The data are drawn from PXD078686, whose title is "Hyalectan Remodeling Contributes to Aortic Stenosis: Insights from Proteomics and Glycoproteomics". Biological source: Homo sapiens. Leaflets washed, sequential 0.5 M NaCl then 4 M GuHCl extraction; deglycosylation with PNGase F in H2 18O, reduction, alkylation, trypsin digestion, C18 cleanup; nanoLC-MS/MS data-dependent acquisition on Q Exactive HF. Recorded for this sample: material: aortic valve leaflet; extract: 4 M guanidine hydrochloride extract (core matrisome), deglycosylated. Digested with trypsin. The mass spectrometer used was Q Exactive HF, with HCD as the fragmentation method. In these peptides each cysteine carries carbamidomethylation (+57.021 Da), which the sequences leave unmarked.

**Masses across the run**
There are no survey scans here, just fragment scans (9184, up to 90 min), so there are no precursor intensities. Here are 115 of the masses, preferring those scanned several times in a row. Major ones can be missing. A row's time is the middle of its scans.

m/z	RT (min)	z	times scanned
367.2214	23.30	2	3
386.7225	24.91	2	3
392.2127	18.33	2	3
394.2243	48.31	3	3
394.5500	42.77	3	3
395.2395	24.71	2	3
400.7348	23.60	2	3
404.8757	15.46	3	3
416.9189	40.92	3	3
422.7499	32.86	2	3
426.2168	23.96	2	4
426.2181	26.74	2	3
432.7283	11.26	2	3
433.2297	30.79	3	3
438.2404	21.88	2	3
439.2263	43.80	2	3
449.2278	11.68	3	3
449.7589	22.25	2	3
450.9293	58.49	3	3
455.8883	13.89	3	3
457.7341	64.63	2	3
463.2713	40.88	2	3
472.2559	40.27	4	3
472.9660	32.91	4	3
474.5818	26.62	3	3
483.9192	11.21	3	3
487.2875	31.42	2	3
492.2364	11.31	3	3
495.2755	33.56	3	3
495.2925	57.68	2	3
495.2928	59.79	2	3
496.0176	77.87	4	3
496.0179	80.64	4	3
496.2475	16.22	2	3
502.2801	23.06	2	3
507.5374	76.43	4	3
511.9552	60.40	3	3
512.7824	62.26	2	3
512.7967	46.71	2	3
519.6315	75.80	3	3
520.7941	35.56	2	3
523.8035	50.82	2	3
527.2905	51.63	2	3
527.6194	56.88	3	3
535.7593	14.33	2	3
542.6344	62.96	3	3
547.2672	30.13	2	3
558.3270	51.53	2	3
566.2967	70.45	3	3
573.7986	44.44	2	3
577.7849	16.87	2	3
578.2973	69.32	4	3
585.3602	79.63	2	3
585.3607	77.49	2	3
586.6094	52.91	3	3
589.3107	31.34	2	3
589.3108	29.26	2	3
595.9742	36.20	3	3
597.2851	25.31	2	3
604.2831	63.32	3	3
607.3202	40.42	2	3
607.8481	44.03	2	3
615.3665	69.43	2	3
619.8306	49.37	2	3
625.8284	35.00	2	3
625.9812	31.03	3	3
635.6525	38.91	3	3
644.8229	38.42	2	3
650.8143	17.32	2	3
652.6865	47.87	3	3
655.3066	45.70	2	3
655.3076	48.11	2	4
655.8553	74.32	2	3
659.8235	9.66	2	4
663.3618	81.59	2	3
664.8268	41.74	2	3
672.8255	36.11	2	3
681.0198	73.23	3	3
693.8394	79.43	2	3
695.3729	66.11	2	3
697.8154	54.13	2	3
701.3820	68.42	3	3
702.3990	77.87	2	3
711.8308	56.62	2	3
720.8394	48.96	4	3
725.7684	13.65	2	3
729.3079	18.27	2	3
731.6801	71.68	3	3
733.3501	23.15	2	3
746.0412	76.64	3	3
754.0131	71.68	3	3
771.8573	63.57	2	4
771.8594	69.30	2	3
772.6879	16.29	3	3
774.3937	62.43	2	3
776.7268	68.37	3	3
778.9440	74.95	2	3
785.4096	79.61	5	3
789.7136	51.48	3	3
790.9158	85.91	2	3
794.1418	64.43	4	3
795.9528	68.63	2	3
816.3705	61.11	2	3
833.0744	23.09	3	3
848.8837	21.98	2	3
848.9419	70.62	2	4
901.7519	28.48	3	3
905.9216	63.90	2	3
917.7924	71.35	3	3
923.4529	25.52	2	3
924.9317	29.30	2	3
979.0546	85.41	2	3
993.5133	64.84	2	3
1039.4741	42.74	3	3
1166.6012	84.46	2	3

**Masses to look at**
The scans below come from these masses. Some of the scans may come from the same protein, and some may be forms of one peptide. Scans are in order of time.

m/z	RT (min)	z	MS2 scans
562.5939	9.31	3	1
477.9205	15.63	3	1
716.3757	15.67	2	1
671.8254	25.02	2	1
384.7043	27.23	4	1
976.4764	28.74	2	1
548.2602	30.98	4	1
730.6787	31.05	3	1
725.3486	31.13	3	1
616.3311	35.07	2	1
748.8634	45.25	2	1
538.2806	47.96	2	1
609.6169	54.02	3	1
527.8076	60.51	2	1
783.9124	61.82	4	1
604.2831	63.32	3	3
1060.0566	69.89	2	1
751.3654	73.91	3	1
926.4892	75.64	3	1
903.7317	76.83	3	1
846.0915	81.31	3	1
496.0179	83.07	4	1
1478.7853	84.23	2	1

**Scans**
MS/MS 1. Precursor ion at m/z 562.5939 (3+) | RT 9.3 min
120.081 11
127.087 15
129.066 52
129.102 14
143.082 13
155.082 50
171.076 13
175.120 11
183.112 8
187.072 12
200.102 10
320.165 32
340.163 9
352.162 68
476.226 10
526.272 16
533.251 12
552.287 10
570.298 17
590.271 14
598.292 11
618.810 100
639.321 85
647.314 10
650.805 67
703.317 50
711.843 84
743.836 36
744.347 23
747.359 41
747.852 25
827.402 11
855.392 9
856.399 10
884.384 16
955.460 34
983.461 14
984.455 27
Ranked matches: no confident match

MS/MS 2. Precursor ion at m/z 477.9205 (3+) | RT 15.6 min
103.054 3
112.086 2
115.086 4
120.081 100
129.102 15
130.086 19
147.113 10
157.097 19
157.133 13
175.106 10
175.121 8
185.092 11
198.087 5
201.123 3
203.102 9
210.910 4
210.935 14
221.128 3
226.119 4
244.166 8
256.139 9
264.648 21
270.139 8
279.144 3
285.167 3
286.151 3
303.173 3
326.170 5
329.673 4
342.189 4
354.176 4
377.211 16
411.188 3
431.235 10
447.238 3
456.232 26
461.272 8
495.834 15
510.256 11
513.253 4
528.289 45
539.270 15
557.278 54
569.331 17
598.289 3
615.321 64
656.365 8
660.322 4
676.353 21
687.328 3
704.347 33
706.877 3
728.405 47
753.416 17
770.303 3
Ranked matches:
  RNANTFISPQQR: 99%
Labelled peaks: 175.121 = y1+; 431.235 = y3+; 528.289 = y4+; 264.648 = y4++; 615.321 = y5+; 728.405 = y6+; 342.189 = b3+; 456.232 = b4+; 557.278 = b5+; 279.144 = b5++; 704.347 = b6+; 285.167 = y2-H2O+; 286.151 = y2-NH3+; 598.289 = y5-NH3+; 539.270 = b5-H2O+; 270.139 = b5-H2O++; 676.353 = a6+; 157.097 = internal SP-CO; 185.092 = internal SP; 201.123 = internal IS; 226.119 = internal PQ; 354.176 = internal PQQ; 112.086 = R-NH3 immonium; 120.081 = F immonium

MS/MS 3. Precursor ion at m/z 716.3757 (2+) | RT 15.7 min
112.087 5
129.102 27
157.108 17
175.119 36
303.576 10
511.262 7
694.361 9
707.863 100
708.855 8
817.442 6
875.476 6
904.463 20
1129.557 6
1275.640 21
Ranked matches:
  RNANTFISPQQR: 99%
Labelled peaks: 175.119 = y1+; 875.476 = y7+; 1275.640 = y11+; 817.442 = b7+; 904.463 = b8+; 1129.557 = b10+; 157.108 = y1-H2O+; 511.262 = y4-NH3+; 707.863 = prec-NH3++; 112.087 = R-NH3 immonium

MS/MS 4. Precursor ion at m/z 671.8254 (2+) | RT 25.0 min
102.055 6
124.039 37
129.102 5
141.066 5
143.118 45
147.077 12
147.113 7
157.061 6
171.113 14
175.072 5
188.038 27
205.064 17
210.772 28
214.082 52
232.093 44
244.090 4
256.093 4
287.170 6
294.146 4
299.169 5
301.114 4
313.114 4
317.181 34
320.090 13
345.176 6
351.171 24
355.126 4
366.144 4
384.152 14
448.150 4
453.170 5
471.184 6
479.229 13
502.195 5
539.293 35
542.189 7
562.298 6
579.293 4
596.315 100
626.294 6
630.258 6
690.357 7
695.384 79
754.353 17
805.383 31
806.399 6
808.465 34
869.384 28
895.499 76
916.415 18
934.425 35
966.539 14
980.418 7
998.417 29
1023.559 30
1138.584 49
Ranked matches: no confident match

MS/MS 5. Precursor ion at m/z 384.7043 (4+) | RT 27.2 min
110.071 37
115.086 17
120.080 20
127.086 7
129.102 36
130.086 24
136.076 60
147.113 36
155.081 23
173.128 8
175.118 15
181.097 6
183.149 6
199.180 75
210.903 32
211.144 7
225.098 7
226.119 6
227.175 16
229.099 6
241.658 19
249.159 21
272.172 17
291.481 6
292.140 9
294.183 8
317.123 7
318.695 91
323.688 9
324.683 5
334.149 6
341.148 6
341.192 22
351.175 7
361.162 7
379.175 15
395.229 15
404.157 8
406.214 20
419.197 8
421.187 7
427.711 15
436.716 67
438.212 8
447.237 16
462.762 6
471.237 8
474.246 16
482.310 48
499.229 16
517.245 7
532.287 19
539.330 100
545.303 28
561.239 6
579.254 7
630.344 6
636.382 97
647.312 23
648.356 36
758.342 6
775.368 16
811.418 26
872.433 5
Ranked matches:
  NVHSILPQDHTFK: 99%
Labelled peaks: 147.113 = y1+; 294.183 = y2+; 395.229 = y3+; 532.287 = y4+; 647.312 = y5+; 775.368 = y6+; 872.433 = y7+; 436.716 = y7++; 291.481 = y7+++; 351.175 = b3+; 438.212 = b4+; 129.102 = y1-H2O+; 130.086 = y1-NH3+; 758.342 = y6-NH3+; 427.711 = y7-H2O++; 334.149 = b3-NH3+; 421.187 = b4-NH3+; 323.688 = b6-H2O++; 579.254 = internal PQDHT; 110.071 = H immonium; 120.080 = F immonium

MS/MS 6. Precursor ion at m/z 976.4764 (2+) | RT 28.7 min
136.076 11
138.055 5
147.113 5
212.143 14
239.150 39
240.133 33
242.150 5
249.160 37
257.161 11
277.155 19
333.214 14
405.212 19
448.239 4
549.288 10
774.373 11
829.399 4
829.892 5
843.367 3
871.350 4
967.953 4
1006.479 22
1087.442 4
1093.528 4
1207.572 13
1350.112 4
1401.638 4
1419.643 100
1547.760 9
Ranked matches:
  YIQKPDNSPCSITDSVK: 99%
Labelled peaks: 147.113 = y1+; 333.214 = y3+; 448.239 = y4+; 549.288 = y5+; 1006.479 = y9+; 1093.528 = y10+; 1207.572 = y11+; 1419.643 = y13+; 1547.760 = y14+; 774.373 = y14++; 277.155 = b2+; 405.212 = b3+; 1401.638 = y13-H2O+; 829.399 = y15-H2O++; 829.892 = y15-NH3++; 249.160 = a2+; 967.953 = prec-NH3++; 242.150 = internal IQ; 257.161 = internal QK; 136.076 = Y immonium

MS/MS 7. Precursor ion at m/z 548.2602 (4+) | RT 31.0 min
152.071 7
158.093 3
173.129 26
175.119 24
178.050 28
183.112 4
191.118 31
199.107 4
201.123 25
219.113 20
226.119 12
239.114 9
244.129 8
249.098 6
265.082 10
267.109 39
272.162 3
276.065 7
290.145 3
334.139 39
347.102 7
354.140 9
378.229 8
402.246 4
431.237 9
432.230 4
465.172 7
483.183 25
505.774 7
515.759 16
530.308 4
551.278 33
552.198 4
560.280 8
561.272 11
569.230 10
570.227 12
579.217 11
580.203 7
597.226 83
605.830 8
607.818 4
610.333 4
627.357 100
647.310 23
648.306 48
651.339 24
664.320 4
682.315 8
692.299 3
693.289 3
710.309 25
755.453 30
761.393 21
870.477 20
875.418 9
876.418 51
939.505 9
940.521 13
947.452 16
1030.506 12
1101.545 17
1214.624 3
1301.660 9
Ranked matches: none found

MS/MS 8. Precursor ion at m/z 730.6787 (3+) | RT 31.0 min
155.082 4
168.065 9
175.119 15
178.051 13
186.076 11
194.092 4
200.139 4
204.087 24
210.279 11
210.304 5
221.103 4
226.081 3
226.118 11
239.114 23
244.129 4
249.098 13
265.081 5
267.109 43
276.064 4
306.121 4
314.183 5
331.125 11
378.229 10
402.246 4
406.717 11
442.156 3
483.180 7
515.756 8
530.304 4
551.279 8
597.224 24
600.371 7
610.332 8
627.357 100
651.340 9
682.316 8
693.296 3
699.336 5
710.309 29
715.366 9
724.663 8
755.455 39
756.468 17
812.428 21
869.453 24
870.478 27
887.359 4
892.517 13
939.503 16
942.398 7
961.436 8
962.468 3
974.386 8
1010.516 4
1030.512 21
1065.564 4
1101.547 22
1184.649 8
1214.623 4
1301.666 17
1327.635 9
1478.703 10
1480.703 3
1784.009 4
Ranked matches: not identified

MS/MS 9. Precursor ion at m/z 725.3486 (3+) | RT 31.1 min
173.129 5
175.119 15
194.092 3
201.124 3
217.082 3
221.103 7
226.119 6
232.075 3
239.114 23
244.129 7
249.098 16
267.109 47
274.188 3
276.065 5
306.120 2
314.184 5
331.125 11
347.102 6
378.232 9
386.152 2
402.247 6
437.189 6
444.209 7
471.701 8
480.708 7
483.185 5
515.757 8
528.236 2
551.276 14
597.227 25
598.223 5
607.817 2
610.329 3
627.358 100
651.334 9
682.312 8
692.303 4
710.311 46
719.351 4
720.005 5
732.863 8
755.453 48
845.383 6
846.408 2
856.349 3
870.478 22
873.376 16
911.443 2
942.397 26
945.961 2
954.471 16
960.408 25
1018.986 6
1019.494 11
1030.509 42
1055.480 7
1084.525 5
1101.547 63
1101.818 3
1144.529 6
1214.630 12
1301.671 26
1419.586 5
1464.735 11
Ranked matches:
  HESENLYSIACDKPQQVR: 99%
Labelled peaks: 175.119 = y1+; 274.188 = y2+; 402.247 = y3+; 627.358 = y5+; 314.184 = y5++; 755.453 = y6+; 378.232 = y6++; 870.478 = y7+; 1030.509 = y8+; 515.757 = y8++; 1101.547 = y9+; 551.276 = y9++; 1214.630 = y10+; 607.817 = y10++; 1301.671 = y11+; 651.334 = y11++; 1464.735 = y12+; 732.863 = y12++; 954.471 = y16++; 1018.986 = y17++; 267.109 = b2+; 483.185 = b4+; 597.227 = b5+; 710.311 = b6+; 873.376 = b7+; 437.189 = b7++; 960.408 = b8+; 480.708 = b8++; 1144.529 = b10+; 1419.586 = b12+; 610.329 = y5-NH3+; 1084.525 = y9-NH3+; 945.961 = y16-NH3++; 249.098 = b2-H2O+; 692.303 = b6-H2O+; 856.349 = b7-NH3+; 942.397 = b8-H2O+; 471.701 = b8-H2O++; 1055.480 = b9-H2O+; 239.114 = a2+; 682.312 = a6+; 845.383 = a7+; 719.351 = prec-H2O+++; 173.129 = internal SI-CO; 201.124 = internal SI; 217.082 = internal ES; 226.119 = internal PQ; 232.075 = internal AC; 244.129 = internal DK; 276.065 = internal CD; 331.125 = internal SEN; 347.102 = internal ACD; 444.209 = internal SENL; 1019.494 = y17++ isotope

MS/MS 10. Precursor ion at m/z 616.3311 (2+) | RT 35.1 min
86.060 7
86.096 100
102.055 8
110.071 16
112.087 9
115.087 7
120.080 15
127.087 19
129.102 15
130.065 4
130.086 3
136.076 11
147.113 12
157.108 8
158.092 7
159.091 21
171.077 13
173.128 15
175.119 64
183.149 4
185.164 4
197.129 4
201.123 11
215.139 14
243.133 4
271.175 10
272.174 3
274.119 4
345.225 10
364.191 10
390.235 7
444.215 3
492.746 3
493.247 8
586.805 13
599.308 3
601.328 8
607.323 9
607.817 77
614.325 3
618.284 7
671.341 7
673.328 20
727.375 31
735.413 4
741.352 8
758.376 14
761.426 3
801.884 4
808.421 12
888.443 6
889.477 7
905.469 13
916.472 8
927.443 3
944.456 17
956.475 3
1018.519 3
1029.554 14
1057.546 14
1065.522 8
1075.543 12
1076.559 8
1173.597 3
Ranked matches:
  RGEQSISWLR: 99%
Labelled peaks: 175.119 = y1+; 761.426 = y6+; 889.477 = y7+; 1018.519 = y8+; 1075.543 = y9+; 671.341 = b6+; 758.376 = b7+; 944.456 = b8+; 1057.546 = b9+; 157.108 = y1-H2O+; 158.092 = y1-NH3+; 271.175 = y2-NH3+; 741.352 = b7-NH3+; 927.443 = b8-NH3+; 607.323 = prec-H2O++; 607.817 = prec-NH3++; 173.128 = internal SI-CO; 201.123 = internal SI; 274.119 = internal SW; 86.096 = L/I immonium; 102.055 = E immonium; 112.087 = R-NH3 immonium; 159.091 = W immonium

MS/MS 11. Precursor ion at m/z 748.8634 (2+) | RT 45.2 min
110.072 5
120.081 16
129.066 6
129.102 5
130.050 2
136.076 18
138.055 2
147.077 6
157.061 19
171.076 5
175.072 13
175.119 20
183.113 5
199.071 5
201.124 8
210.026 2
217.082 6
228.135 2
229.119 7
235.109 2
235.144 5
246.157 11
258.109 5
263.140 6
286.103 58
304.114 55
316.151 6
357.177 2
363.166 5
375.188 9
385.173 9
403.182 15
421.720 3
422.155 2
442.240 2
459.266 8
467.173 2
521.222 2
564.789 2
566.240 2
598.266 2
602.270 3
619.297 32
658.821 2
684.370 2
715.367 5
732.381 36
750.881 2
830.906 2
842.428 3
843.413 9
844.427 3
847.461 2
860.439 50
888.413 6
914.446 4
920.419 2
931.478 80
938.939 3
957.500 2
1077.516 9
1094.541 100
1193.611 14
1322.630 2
Ranked matches:
  SSEVYAQLCNVAR: 99%
Labelled peaks: 175.119 = y1+; 246.157 = y2+; 459.266 = y4+; 619.297 = y5+; 732.381 = y6+; 860.439 = y7+; 931.478 = y8+; 1094.541 = y9+; 1193.611 = y10+; 175.072 = b2+; 304.114 = b3+; 403.182 = b4+; 566.240 = b5+; 442.240 = y4-NH3+; 602.270 = y5-NH3+; 843.413 = y7-NH3+; 914.446 = y8-NH3+; 1077.516 = y9-NH3+; 157.061 = b2-H2O+; 286.103 = b3-H2O+; 385.173 = b4-H2O+; 147.077 = a2+; 375.188 = a4+; 199.071 = internal SE-H2O; 201.124 = internal EV-CO; 217.082 = internal SE; 229.119 = internal EV; 235.109 = internal YA; 235.144 = internal VY-CO; 263.140 = internal VY; 316.151 = internal SEV; 363.166 = internal YAQ; 136.076 = Y immonium

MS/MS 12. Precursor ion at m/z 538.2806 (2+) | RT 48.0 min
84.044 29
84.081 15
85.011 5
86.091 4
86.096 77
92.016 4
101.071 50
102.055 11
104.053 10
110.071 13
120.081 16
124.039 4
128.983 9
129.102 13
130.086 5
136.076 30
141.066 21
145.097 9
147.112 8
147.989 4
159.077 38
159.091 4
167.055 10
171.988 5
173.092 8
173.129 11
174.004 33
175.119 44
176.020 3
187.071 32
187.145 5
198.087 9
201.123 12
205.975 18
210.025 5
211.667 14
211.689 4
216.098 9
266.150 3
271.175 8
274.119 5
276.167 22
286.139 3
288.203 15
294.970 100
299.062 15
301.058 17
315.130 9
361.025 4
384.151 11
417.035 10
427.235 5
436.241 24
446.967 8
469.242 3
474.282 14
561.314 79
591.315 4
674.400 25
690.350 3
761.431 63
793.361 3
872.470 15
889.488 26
Compared with scan 10, this peptide measures about 156.10 Da lighter. Shared peaks include that scan's y1+, y6+ and y7+.
Ranked matches:
  GEQSISWLR: 99%
Labelled peaks: 175.119 = y1+; 288.203 = y2+; 474.282 = y3+; 561.314 = y4+; 674.400 = y5+; 761.431 = y6+; 889.488 = y7+; 187.071 = b2+; 315.130 = b3+; 271.175 = y2-NH3+; 872.470 = y7-NH3+; 436.241 = y7-H2O++; 384.151 = b4-H2O+; 159.077 = a2+; 173.129 = internal SI-CO; 198.087 = internal QS-H2O; 201.123 = internal SI; 216.098 = internal QS; 274.119 = internal SW; 84.044 = E-H2O immonium; 86.096 = L/I immonium; 101.071 = Q immonium; 102.055 = E immonium; 159.091 = W immonium

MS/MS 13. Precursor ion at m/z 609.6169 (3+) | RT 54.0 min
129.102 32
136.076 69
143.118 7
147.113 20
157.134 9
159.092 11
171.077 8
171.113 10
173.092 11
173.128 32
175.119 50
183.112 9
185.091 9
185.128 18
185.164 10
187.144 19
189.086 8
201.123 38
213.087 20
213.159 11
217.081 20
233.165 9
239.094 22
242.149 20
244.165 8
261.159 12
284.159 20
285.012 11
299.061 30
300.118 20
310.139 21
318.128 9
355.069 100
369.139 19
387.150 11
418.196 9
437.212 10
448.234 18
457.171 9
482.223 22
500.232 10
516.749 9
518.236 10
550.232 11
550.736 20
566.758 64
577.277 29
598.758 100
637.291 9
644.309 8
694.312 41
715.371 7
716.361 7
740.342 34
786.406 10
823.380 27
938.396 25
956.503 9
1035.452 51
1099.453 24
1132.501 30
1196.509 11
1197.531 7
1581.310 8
Ranked matches:
  ISETSLPPDM(ox)YECLR: 99%
Labelled peaks: 175.119 = y1+; 448.234 = y3+; 577.277 = y4+; 740.342 = y5+; 1099.453 = y8+; 550.232 = y8++; 1196.509 = y9+; 598.758 = y9++; 201.123 = b2+; 823.380 = y6-CH4SO+; 1035.452 = y8-CH4SO+; 518.236 = y8-CH4SO++; 566.758 = y9-CH4SO++; 183.112 = b2-H2O+; 500.232 = b5-H2O+; 173.128 = a2+; 300.118 = internal SET-H2O; 310.139 = internal PPD; 318.128 = internal SET; 136.076 = Y immonium

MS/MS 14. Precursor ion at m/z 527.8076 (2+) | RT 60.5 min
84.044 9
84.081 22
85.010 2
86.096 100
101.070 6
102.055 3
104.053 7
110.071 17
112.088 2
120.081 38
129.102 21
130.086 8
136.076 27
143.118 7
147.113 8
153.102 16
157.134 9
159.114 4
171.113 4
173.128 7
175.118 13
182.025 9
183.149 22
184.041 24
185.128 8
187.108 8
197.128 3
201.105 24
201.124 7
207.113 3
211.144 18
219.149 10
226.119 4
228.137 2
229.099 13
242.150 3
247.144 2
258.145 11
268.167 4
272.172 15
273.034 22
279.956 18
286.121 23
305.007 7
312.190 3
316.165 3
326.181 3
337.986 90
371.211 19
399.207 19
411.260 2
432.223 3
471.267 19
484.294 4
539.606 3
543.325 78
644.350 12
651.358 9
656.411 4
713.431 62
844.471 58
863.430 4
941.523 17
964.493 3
Ranked matches:
  LPMGLPTGLR: 99%
Labelled peaks: 175.118 = y1+; 543.325 = y5+; 656.411 = y6+; 713.431 = y7+; 844.471 = y8+; 941.523 = y9+; 471.267 = y9++; 211.144 = b2+; 399.207 = b4+; 183.149 = a2+; 371.211 = a4+; 143.118 = internal GL-CO; 171.113 = internal GL; 201.105 = internal PM-CO; 229.099 = internal PM; 268.167 = internal GLP; 286.121 = internal PMG; 312.190 = internal LPT; 86.096 = L/I immonium; 104.053 = M immonium; 112.088 = R-NH3 immonium

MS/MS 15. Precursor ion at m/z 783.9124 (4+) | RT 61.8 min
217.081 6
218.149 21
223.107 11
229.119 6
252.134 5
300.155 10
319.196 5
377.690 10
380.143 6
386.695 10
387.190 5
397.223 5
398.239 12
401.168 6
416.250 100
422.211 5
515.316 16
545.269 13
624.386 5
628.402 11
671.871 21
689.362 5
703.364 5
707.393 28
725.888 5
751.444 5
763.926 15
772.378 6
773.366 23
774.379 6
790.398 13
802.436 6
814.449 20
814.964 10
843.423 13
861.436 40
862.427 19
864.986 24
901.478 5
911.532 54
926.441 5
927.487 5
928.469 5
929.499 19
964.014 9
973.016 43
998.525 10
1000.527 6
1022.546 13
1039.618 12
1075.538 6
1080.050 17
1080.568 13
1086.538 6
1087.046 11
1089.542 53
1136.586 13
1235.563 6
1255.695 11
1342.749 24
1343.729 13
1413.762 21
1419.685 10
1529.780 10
Ranked matches:
  STKPTTSSALDVSETTLASSEKPWIVPTAK: 99%
Labelled peaks: 218.149 = y2+; 319.196 = y3+; 416.250 = y4+; 515.316 = y5+; 628.402 = y6+; 911.532 = y8+; 1039.618 = y9+; 1255.695 = y11+; 1342.749 = y12+; 671.871 = y12++; 1413.762 = y13+; 707.393 = y13++; 763.926 = y14++; 814.449 = y15++; 864.986 = y16++; 929.499 = y17++; 973.016 = y18++; 1022.546 = y19++; 1080.050 = y20++; 1136.586 = y21++; 703.364 = b7+; 790.398 = b8+; 861.436 = b9+; 1089.542 = b11+; 545.269 = b11++; 398.239 = y4-H2O+; 964.014 = y18-H2O++; 300.155 = b3-NH3+; 772.378 = b8-H2O+; 773.366 = b8-NH3+; 386.695 = b8-H2O++; 387.190 = b8-NH3++; 843.423 = b9-H2O+; 422.211 = b9-H2O++; 217.081 = internal SE; 229.119 = internal LD; 397.223 = internal PWI

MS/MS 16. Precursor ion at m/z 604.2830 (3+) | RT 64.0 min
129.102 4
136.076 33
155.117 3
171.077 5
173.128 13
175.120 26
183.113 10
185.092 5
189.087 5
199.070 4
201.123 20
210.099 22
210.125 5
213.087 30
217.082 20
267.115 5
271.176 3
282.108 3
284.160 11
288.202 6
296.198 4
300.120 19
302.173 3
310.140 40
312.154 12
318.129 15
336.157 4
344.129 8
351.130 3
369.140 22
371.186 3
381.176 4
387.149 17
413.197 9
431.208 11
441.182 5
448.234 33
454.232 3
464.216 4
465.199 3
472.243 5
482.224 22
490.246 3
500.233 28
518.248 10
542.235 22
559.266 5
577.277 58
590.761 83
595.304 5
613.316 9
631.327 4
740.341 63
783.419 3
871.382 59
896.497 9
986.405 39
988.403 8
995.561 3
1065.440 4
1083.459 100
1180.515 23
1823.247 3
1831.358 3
Compared with scan 13, the neutral mass is about 16.00 Da lighter. Shared peaks include that scan's b2+, y1+, y3+, y4+ and y5+. Moved by the same mass, divided by the ion's charge: scan 13's y8+ to 1083.459, y8++ to 542.235, y9+ to 1180.515, y9++ to 590.761.
Ranked matches:
  ISETSLPPDMYECLR: 99%
Labelled peaks: 175.120 = y1+; 288.202 = y2+; 448.234 = y3+; 577.277 = y4+; 740.341 = y5+; 871.382 = y6+; 986.405 = y7+; 1083.459 = y8+; 542.235 = y8++; 1180.515 = y9+; 590.761 = y9++; 201.123 = b2+; 431.208 = b4+; 518.248 = b5+; 631.327 = b6+; 271.176 = y2-NH3+; 559.266 = y4-H2O+; 1065.440 = y8-H2O+; 183.113 = b2-H2O+; 312.154 = b3-H2O+; 500.233 = b5-H2O+; 613.316 = b6-H2O+; 173.128 = a2+; 302.173 = a3+; 171.077 = internal TS-H2O; 185.092 = internal PD-CO; 189.087 = internal TS; 199.070 = internal SE-H2O; 213.087 = internal PD; 217.082 = internal SE; 300.120 = internal SET-H2O; 310.140 = internal PPD; 318.129 = internal SET; 344.129 = internal PDM; 441.182 = internal PPDM; 136.076 = Y immonium

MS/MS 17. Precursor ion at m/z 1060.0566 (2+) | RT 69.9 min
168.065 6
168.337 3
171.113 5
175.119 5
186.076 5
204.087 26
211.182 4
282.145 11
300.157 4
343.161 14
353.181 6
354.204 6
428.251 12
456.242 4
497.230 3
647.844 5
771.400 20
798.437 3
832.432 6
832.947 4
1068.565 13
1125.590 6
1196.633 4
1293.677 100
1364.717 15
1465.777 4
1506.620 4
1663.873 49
Ranked matches:
  GLDGLPTTAPAGPSLPIQEER: 99%
Labelled peaks: 175.119 = y1+; 771.400 = y6+; 1068.565 = y9+; 1125.590 = y10+; 1196.633 = y11+; 1293.677 = y12+; 1364.717 = y13+; 1465.777 = y14+; 1663.873 = y16+; 832.432 = y16++; 171.113 = b2+; 343.161 = b4+; 456.242 = b5+; 428.251 = a5+; 282.145 = internal PTT-H2O; 300.157 = internal PTT

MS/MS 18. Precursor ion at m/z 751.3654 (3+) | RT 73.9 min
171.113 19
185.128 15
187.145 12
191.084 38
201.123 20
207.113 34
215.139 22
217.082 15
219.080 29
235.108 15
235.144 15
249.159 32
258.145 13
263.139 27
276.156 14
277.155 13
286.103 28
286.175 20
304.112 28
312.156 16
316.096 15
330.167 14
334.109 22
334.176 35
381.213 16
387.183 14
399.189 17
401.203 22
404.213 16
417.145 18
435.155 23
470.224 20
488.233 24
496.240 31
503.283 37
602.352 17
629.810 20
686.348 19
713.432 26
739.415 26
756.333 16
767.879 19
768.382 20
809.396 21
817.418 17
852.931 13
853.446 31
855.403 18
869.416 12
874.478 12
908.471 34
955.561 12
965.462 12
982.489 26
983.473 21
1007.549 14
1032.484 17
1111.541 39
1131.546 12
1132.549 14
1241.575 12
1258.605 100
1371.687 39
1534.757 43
Ranked matches:
  MSDTLAVYIFEENHVVQEK: 99%
Labelled peaks: 276.156 = y2+; 404.213 = y3+; 503.283 = y4+; 602.352 = y5+; 739.415 = y6+; 853.446 = y7+; 982.489 = y8+; 1111.541 = y9+; 1258.605 = y10+; 629.810 = y10++; 1371.687 = y11+; 686.348 = y11++; 1534.757 = y12+; 767.879 = y12++; 817.418 = y13++; 852.931 = y14++; 219.080 = b2+; 334.109 = b3+; 435.155 = b4+; 258.145 = y2-H2O+; 387.183 = y3-NH3+; 965.462 = y8-NH3+; 1241.575 = y10-NH3+; 316.096 = b3-H2O+; 417.145 = b4-H2O+; 191.084 = a2+; 171.113 = internal AV; 185.128 = internal LA; 187.145 = internal TL-CO; 215.139 = internal TL; 217.082 = internal DT; 235.144 = internal VY-CO; 249.159 = internal YI-CO; 263.139 = internal VY; 277.155 = internal YI; 286.103 = internal SDT-H2O; 286.175 = internal TLA; 304.112 = internal SDT; 312.156 = internal DTL-H2O; 330.167 = internal DTL; 334.176 = internal AVY; 401.203 = internal DTLA; 768.382 = y12++ isotope

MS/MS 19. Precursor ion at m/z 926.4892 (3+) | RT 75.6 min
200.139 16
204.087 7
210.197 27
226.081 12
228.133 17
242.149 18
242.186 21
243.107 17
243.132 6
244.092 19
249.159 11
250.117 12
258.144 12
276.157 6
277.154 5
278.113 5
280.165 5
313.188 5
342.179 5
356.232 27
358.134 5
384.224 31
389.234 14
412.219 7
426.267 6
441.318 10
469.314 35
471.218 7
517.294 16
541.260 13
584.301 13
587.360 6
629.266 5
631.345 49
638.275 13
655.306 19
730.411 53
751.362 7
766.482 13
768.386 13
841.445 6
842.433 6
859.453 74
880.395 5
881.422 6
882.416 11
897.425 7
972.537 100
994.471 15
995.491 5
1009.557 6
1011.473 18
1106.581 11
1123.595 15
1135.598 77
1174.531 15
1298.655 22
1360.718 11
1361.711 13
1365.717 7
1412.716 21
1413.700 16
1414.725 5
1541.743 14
Ranked matches:
  LKNIPTVNENLENYYLEVNQLEK: 90%
Labelled peaks: 276.157 = y2+; 389.234 = y3+; 517.294 = y4+; 631.345 = y5+; 730.411 = y6+; 859.453 = y7+; 972.537 = y8+; 1135.598 = y9+; 1298.655 = y10+; 1412.716 = y11+; 1541.743 = y12+; 242.186 = b2+; 356.232 = b3+; 469.314 = b4+; 766.482 = b7+; 1009.557 = b9+; 1123.595 = b10+; 1365.717 = b12+; 258.144 = y2-H2O+; 841.445 = y7-H2O+; 842.433 = y7-NH3+; 1106.581 = b10-NH3+; 441.318 = a4+; 200.139 = internal NI-CO; 226.081 = internal NE-H2O; 228.133 = internal NI; 242.149 = internal QL; 243.107 = internal NQ; 243.132 = internal LE; 244.092 = internal NE; 249.159 = internal YL-CO; 250.117 = internal NY-CO; 277.154 = internal YL; 278.113 = internal NY; 342.179 = internal VNQ; 358.134 = internal NEN; 412.219 = internal PTVN; 471.218 = internal NENL; 541.260 = internal PTVNE; 655.306 = internal PTVNEN

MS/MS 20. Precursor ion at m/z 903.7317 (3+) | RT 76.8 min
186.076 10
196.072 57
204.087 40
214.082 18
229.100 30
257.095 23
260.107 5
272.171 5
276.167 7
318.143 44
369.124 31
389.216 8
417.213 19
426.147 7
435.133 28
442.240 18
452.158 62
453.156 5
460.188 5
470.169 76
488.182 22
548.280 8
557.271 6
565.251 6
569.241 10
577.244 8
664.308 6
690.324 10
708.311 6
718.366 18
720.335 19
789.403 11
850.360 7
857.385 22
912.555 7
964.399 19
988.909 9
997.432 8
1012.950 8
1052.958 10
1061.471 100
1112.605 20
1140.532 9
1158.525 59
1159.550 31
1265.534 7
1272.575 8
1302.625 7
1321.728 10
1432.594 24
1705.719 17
Ranked matches:
  CLNTVPGYVCLCNPGFHYDASHK: 90%
Labelled peaks: 442.240 = y4+; 557.271 = y5+; 720.335 = y6+; 857.385 = y7+; 1061.471 = y9+; 1158.525 = y10+; 1272.575 = y11+; 1432.594 = y12+; 1012.950 = y17++; 1705.719 = b15+; 1140.532 = y10-H2O+; 1052.958 = y18-NH3++; 318.143 = internal PGY; 417.213 = internal VPGY; 577.244 = internal PGYVC; 690.324 = internal PGYVCL

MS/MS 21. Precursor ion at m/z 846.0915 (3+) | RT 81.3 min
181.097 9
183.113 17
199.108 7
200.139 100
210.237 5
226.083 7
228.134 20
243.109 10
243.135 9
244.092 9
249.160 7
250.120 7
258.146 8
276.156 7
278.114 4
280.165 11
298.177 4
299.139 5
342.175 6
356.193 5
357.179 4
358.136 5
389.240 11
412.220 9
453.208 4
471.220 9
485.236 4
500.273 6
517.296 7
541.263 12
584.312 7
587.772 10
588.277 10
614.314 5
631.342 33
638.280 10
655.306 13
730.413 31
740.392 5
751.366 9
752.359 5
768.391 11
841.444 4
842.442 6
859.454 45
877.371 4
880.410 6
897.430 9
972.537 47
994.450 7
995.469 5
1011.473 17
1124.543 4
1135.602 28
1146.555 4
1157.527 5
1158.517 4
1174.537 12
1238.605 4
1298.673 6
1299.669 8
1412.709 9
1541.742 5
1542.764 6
Against scan 19, this peptide measures about 241.19 Da lighter. The peaks in common include scan 19's y5+, y6+, y7+, y8+, y9+, y10+, y11+ and y12+.
Ranked matches:
  NIPTVNENLENYYLEVNQLEK: 99%
Labelled peaks: 276.156 = y2+; 389.240 = y3+; 517.296 = y4+; 631.342 = y5+; 730.413 = y6+; 859.454 = y7+; 972.537 = y8+; 1135.602 = y9+; 1298.673 = y10+; 1412.709 = y11+; 1541.742 = y12+; 228.134 = b2+; 768.391 = b7+; 1238.605 = b11+; 258.146 = y2-H2O+; 500.273 = y4-NH3+; 614.314 = y5-NH3+; 841.444 = y7-H2O+; 1146.555 = y19-NH3++; 751.366 = b7-NH3+; 200.139 = a2+; 740.392 = a7+; 181.097 = internal PT-H2O; 199.108 = internal PT; 226.083 = internal NE-H2O; 243.109 = internal NQ; 243.135 = internal LE; 244.092 = internal NE; 250.120 = internal NY-CO; 278.114 = internal NY; 280.165 = internal PTV-H2O; 298.177 = internal PTV; 342.175 = internal VNQ; 356.193 = internal NQL; 357.179 = internal ENL; 358.136 = internal NEN; 412.220 = internal PTVN; 471.220 = internal NENL; 485.236 = internal NQLE; 541.263 = internal PTVNE; 655.306 = internal PTVNEN; 1299.669 = y10+ isotope

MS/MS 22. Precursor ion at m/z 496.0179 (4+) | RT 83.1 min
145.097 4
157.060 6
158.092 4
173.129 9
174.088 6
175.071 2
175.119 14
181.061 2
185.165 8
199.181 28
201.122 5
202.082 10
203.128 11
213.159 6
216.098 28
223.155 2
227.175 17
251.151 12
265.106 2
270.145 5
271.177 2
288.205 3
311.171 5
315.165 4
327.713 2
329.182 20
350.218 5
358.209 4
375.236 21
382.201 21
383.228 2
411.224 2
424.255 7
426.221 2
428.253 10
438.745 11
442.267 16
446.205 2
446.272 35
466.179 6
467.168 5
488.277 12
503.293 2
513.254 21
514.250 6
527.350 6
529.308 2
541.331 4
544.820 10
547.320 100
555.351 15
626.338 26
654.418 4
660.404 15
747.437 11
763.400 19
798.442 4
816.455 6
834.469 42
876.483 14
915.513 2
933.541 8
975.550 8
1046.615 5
Ranked matches:
  EMSNLHLVTQVQAELLR: 60%
  anything else: 40%
Labelled peaks: 175.119 = y1+; 288.205 = y2+; 529.308 = y9++; 513.254 = b9++; 158.092 = y1-NH3+; 271.177 = y2-NH3+
Looks chimeric with: LISQIVSSITASLR [z=3] - 227.175 = b2+; 375.236 = y3+; 442.267 = b4+; 446.272 = y4+; 547.320 = y5+; 555.351 = b5+; 654.418 = b6+; 660.404 = y6+; 747.437 = y7+; 834.469 = y8+; 933.541 = y9+; 1046.615 = y10+

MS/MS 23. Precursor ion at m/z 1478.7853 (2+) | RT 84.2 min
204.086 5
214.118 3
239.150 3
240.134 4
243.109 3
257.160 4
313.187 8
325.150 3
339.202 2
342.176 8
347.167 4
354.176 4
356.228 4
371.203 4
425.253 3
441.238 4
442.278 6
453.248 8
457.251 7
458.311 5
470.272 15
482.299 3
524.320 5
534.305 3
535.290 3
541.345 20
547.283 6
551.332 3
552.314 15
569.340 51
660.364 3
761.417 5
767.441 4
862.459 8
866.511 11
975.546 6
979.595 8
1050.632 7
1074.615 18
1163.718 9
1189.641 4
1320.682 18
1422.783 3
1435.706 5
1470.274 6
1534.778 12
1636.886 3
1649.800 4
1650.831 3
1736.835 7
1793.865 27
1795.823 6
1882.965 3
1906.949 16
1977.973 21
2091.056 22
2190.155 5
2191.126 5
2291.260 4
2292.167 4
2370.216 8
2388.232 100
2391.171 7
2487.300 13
Ranked matches:
  KQNVVPTVLALGSDVDMDVLTTLSLGDR: 99%
Labelled peaks: 347.167 = y3+; 547.283 = y5+; 660.364 = y6+; 761.417 = y7+; 862.459 = y8+; 975.546 = y9+; 1074.615 = y10+; 1189.641 = y11+; 1320.682 = y12+; 1435.706 = y13+; 1534.778 = y14+; 1649.800 = y15+; 1736.835 = y16+; 1793.865 = y17+; 1906.949 = y18+; 1977.973 = y19+; 2091.056 = y20+; 2190.155 = y21+; 2388.232 = y23+; 2487.300 = y24+; 257.160 = b2+; 371.203 = b3+; 470.272 = b4+; 569.340 = b5+; 767.441 = b7+; 866.511 = b8+; 979.595 = b9+; 1050.632 = b10+; 1163.718 = b11+; 1422.783 = b14+; 1636.886 = b16+; 1882.965 = b18+; 2370.216 = y23-H2O+; 239.150 = b2-H2O+; 240.134 = b2-NH3+; 354.176 = b3-NH3+; 453.248 = b4-NH3+; 551.332 = b5-H2O+; 552.314 = b5-NH3+; 442.278 = a4+; 541.345 = a5+; 1470.274 = prec-NH3++; 214.118 = internal NV; 243.109 = internal QN; 313.187 = internal NVV; 342.176 = internal QNV; 482.299 = internal PTVLA

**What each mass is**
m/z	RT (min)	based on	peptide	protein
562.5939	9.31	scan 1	unassigned	-
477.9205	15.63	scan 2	RNANTFISPQQR	MGP
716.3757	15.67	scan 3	RNANTFISPQQR	MGP
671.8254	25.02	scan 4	unassigned	-
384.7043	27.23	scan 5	NVHSILPQDHTFK	MAMDC2
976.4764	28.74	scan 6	YIQKPDNSPCSITDSVK	ABI3BP
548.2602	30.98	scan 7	unassigned	-
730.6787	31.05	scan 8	unassigned	-
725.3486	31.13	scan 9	HESENLYSIACDKPQQVR	COL6A2
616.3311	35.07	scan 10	RGEQSISWLR	MAMDC2
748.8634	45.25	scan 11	SSEVYAQLCNVAR	LTBP2
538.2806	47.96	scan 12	GEQSISWLR	MAMDC2
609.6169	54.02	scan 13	ISETSLPPDM(ox)YECLR	LUM
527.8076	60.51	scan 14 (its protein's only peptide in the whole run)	LPMGLPTGLR	PODNL1 (rests on one peptide)
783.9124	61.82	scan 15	STKPTTSSALDVSETTLASSEKPWIVPTAK	ABI3BP
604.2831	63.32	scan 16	ISETSLPPDMYECLR	LUM
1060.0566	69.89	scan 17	GLDGLPTTAPAGPSLPIQEER	FBLN2
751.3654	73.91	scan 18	MSDTLAVYIFEENHVVQEK	MAMDC2
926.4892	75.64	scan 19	LKNIPTVNENLENYYLEVNQLEK	LUM
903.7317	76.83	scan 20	CLNTVPGYVCLCNPGFHYDASHK	LTBP2
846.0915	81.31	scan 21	NIPTVNENLENYYLEVNQLEK	LUM
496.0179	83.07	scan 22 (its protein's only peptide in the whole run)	EMSNLHLVTQVQAELLR (uncertain)	AZI2, if the peptide is right (rests on one peptide)
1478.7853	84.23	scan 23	KQNVVPTVLALGSDVDMDVLTTLSLGDR	COL6A2

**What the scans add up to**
- Scans 5, 10, 12 and 18: 4 peptides of MAM domain-containing protein 2 (MAMDC2, Q7Z304). These scans cover residues 199-211, 424-442 and 616-625 of its 686 residues.
- Scans 6 and 15: 2 peptides of Target of Nesh-SH3 (ABI3BP, Q7Z7G0). These scans cover residues 338-367 and 798-814 of its 1068 residues.
- Scans 9 and 23: 2 peptides of Collagen alpha-2(VI) chain (COL6A2, P12110). These scans cover residues 767-784 and 966-993 of its 1019 residues.
- Scans 11 and 20: 2 peptides of Latent-transforming growth factor beta-binding protein 2 (LTBP2, Q14767). These scans cover residues 1502-1524 and 1628-1640 of its 1821 residues.
- Scans 13, 16, 19 and 21: 3 peptides of Lumican (LUM, P51884). These scans cover residues 266-288 and 316-330 of its 338 residues.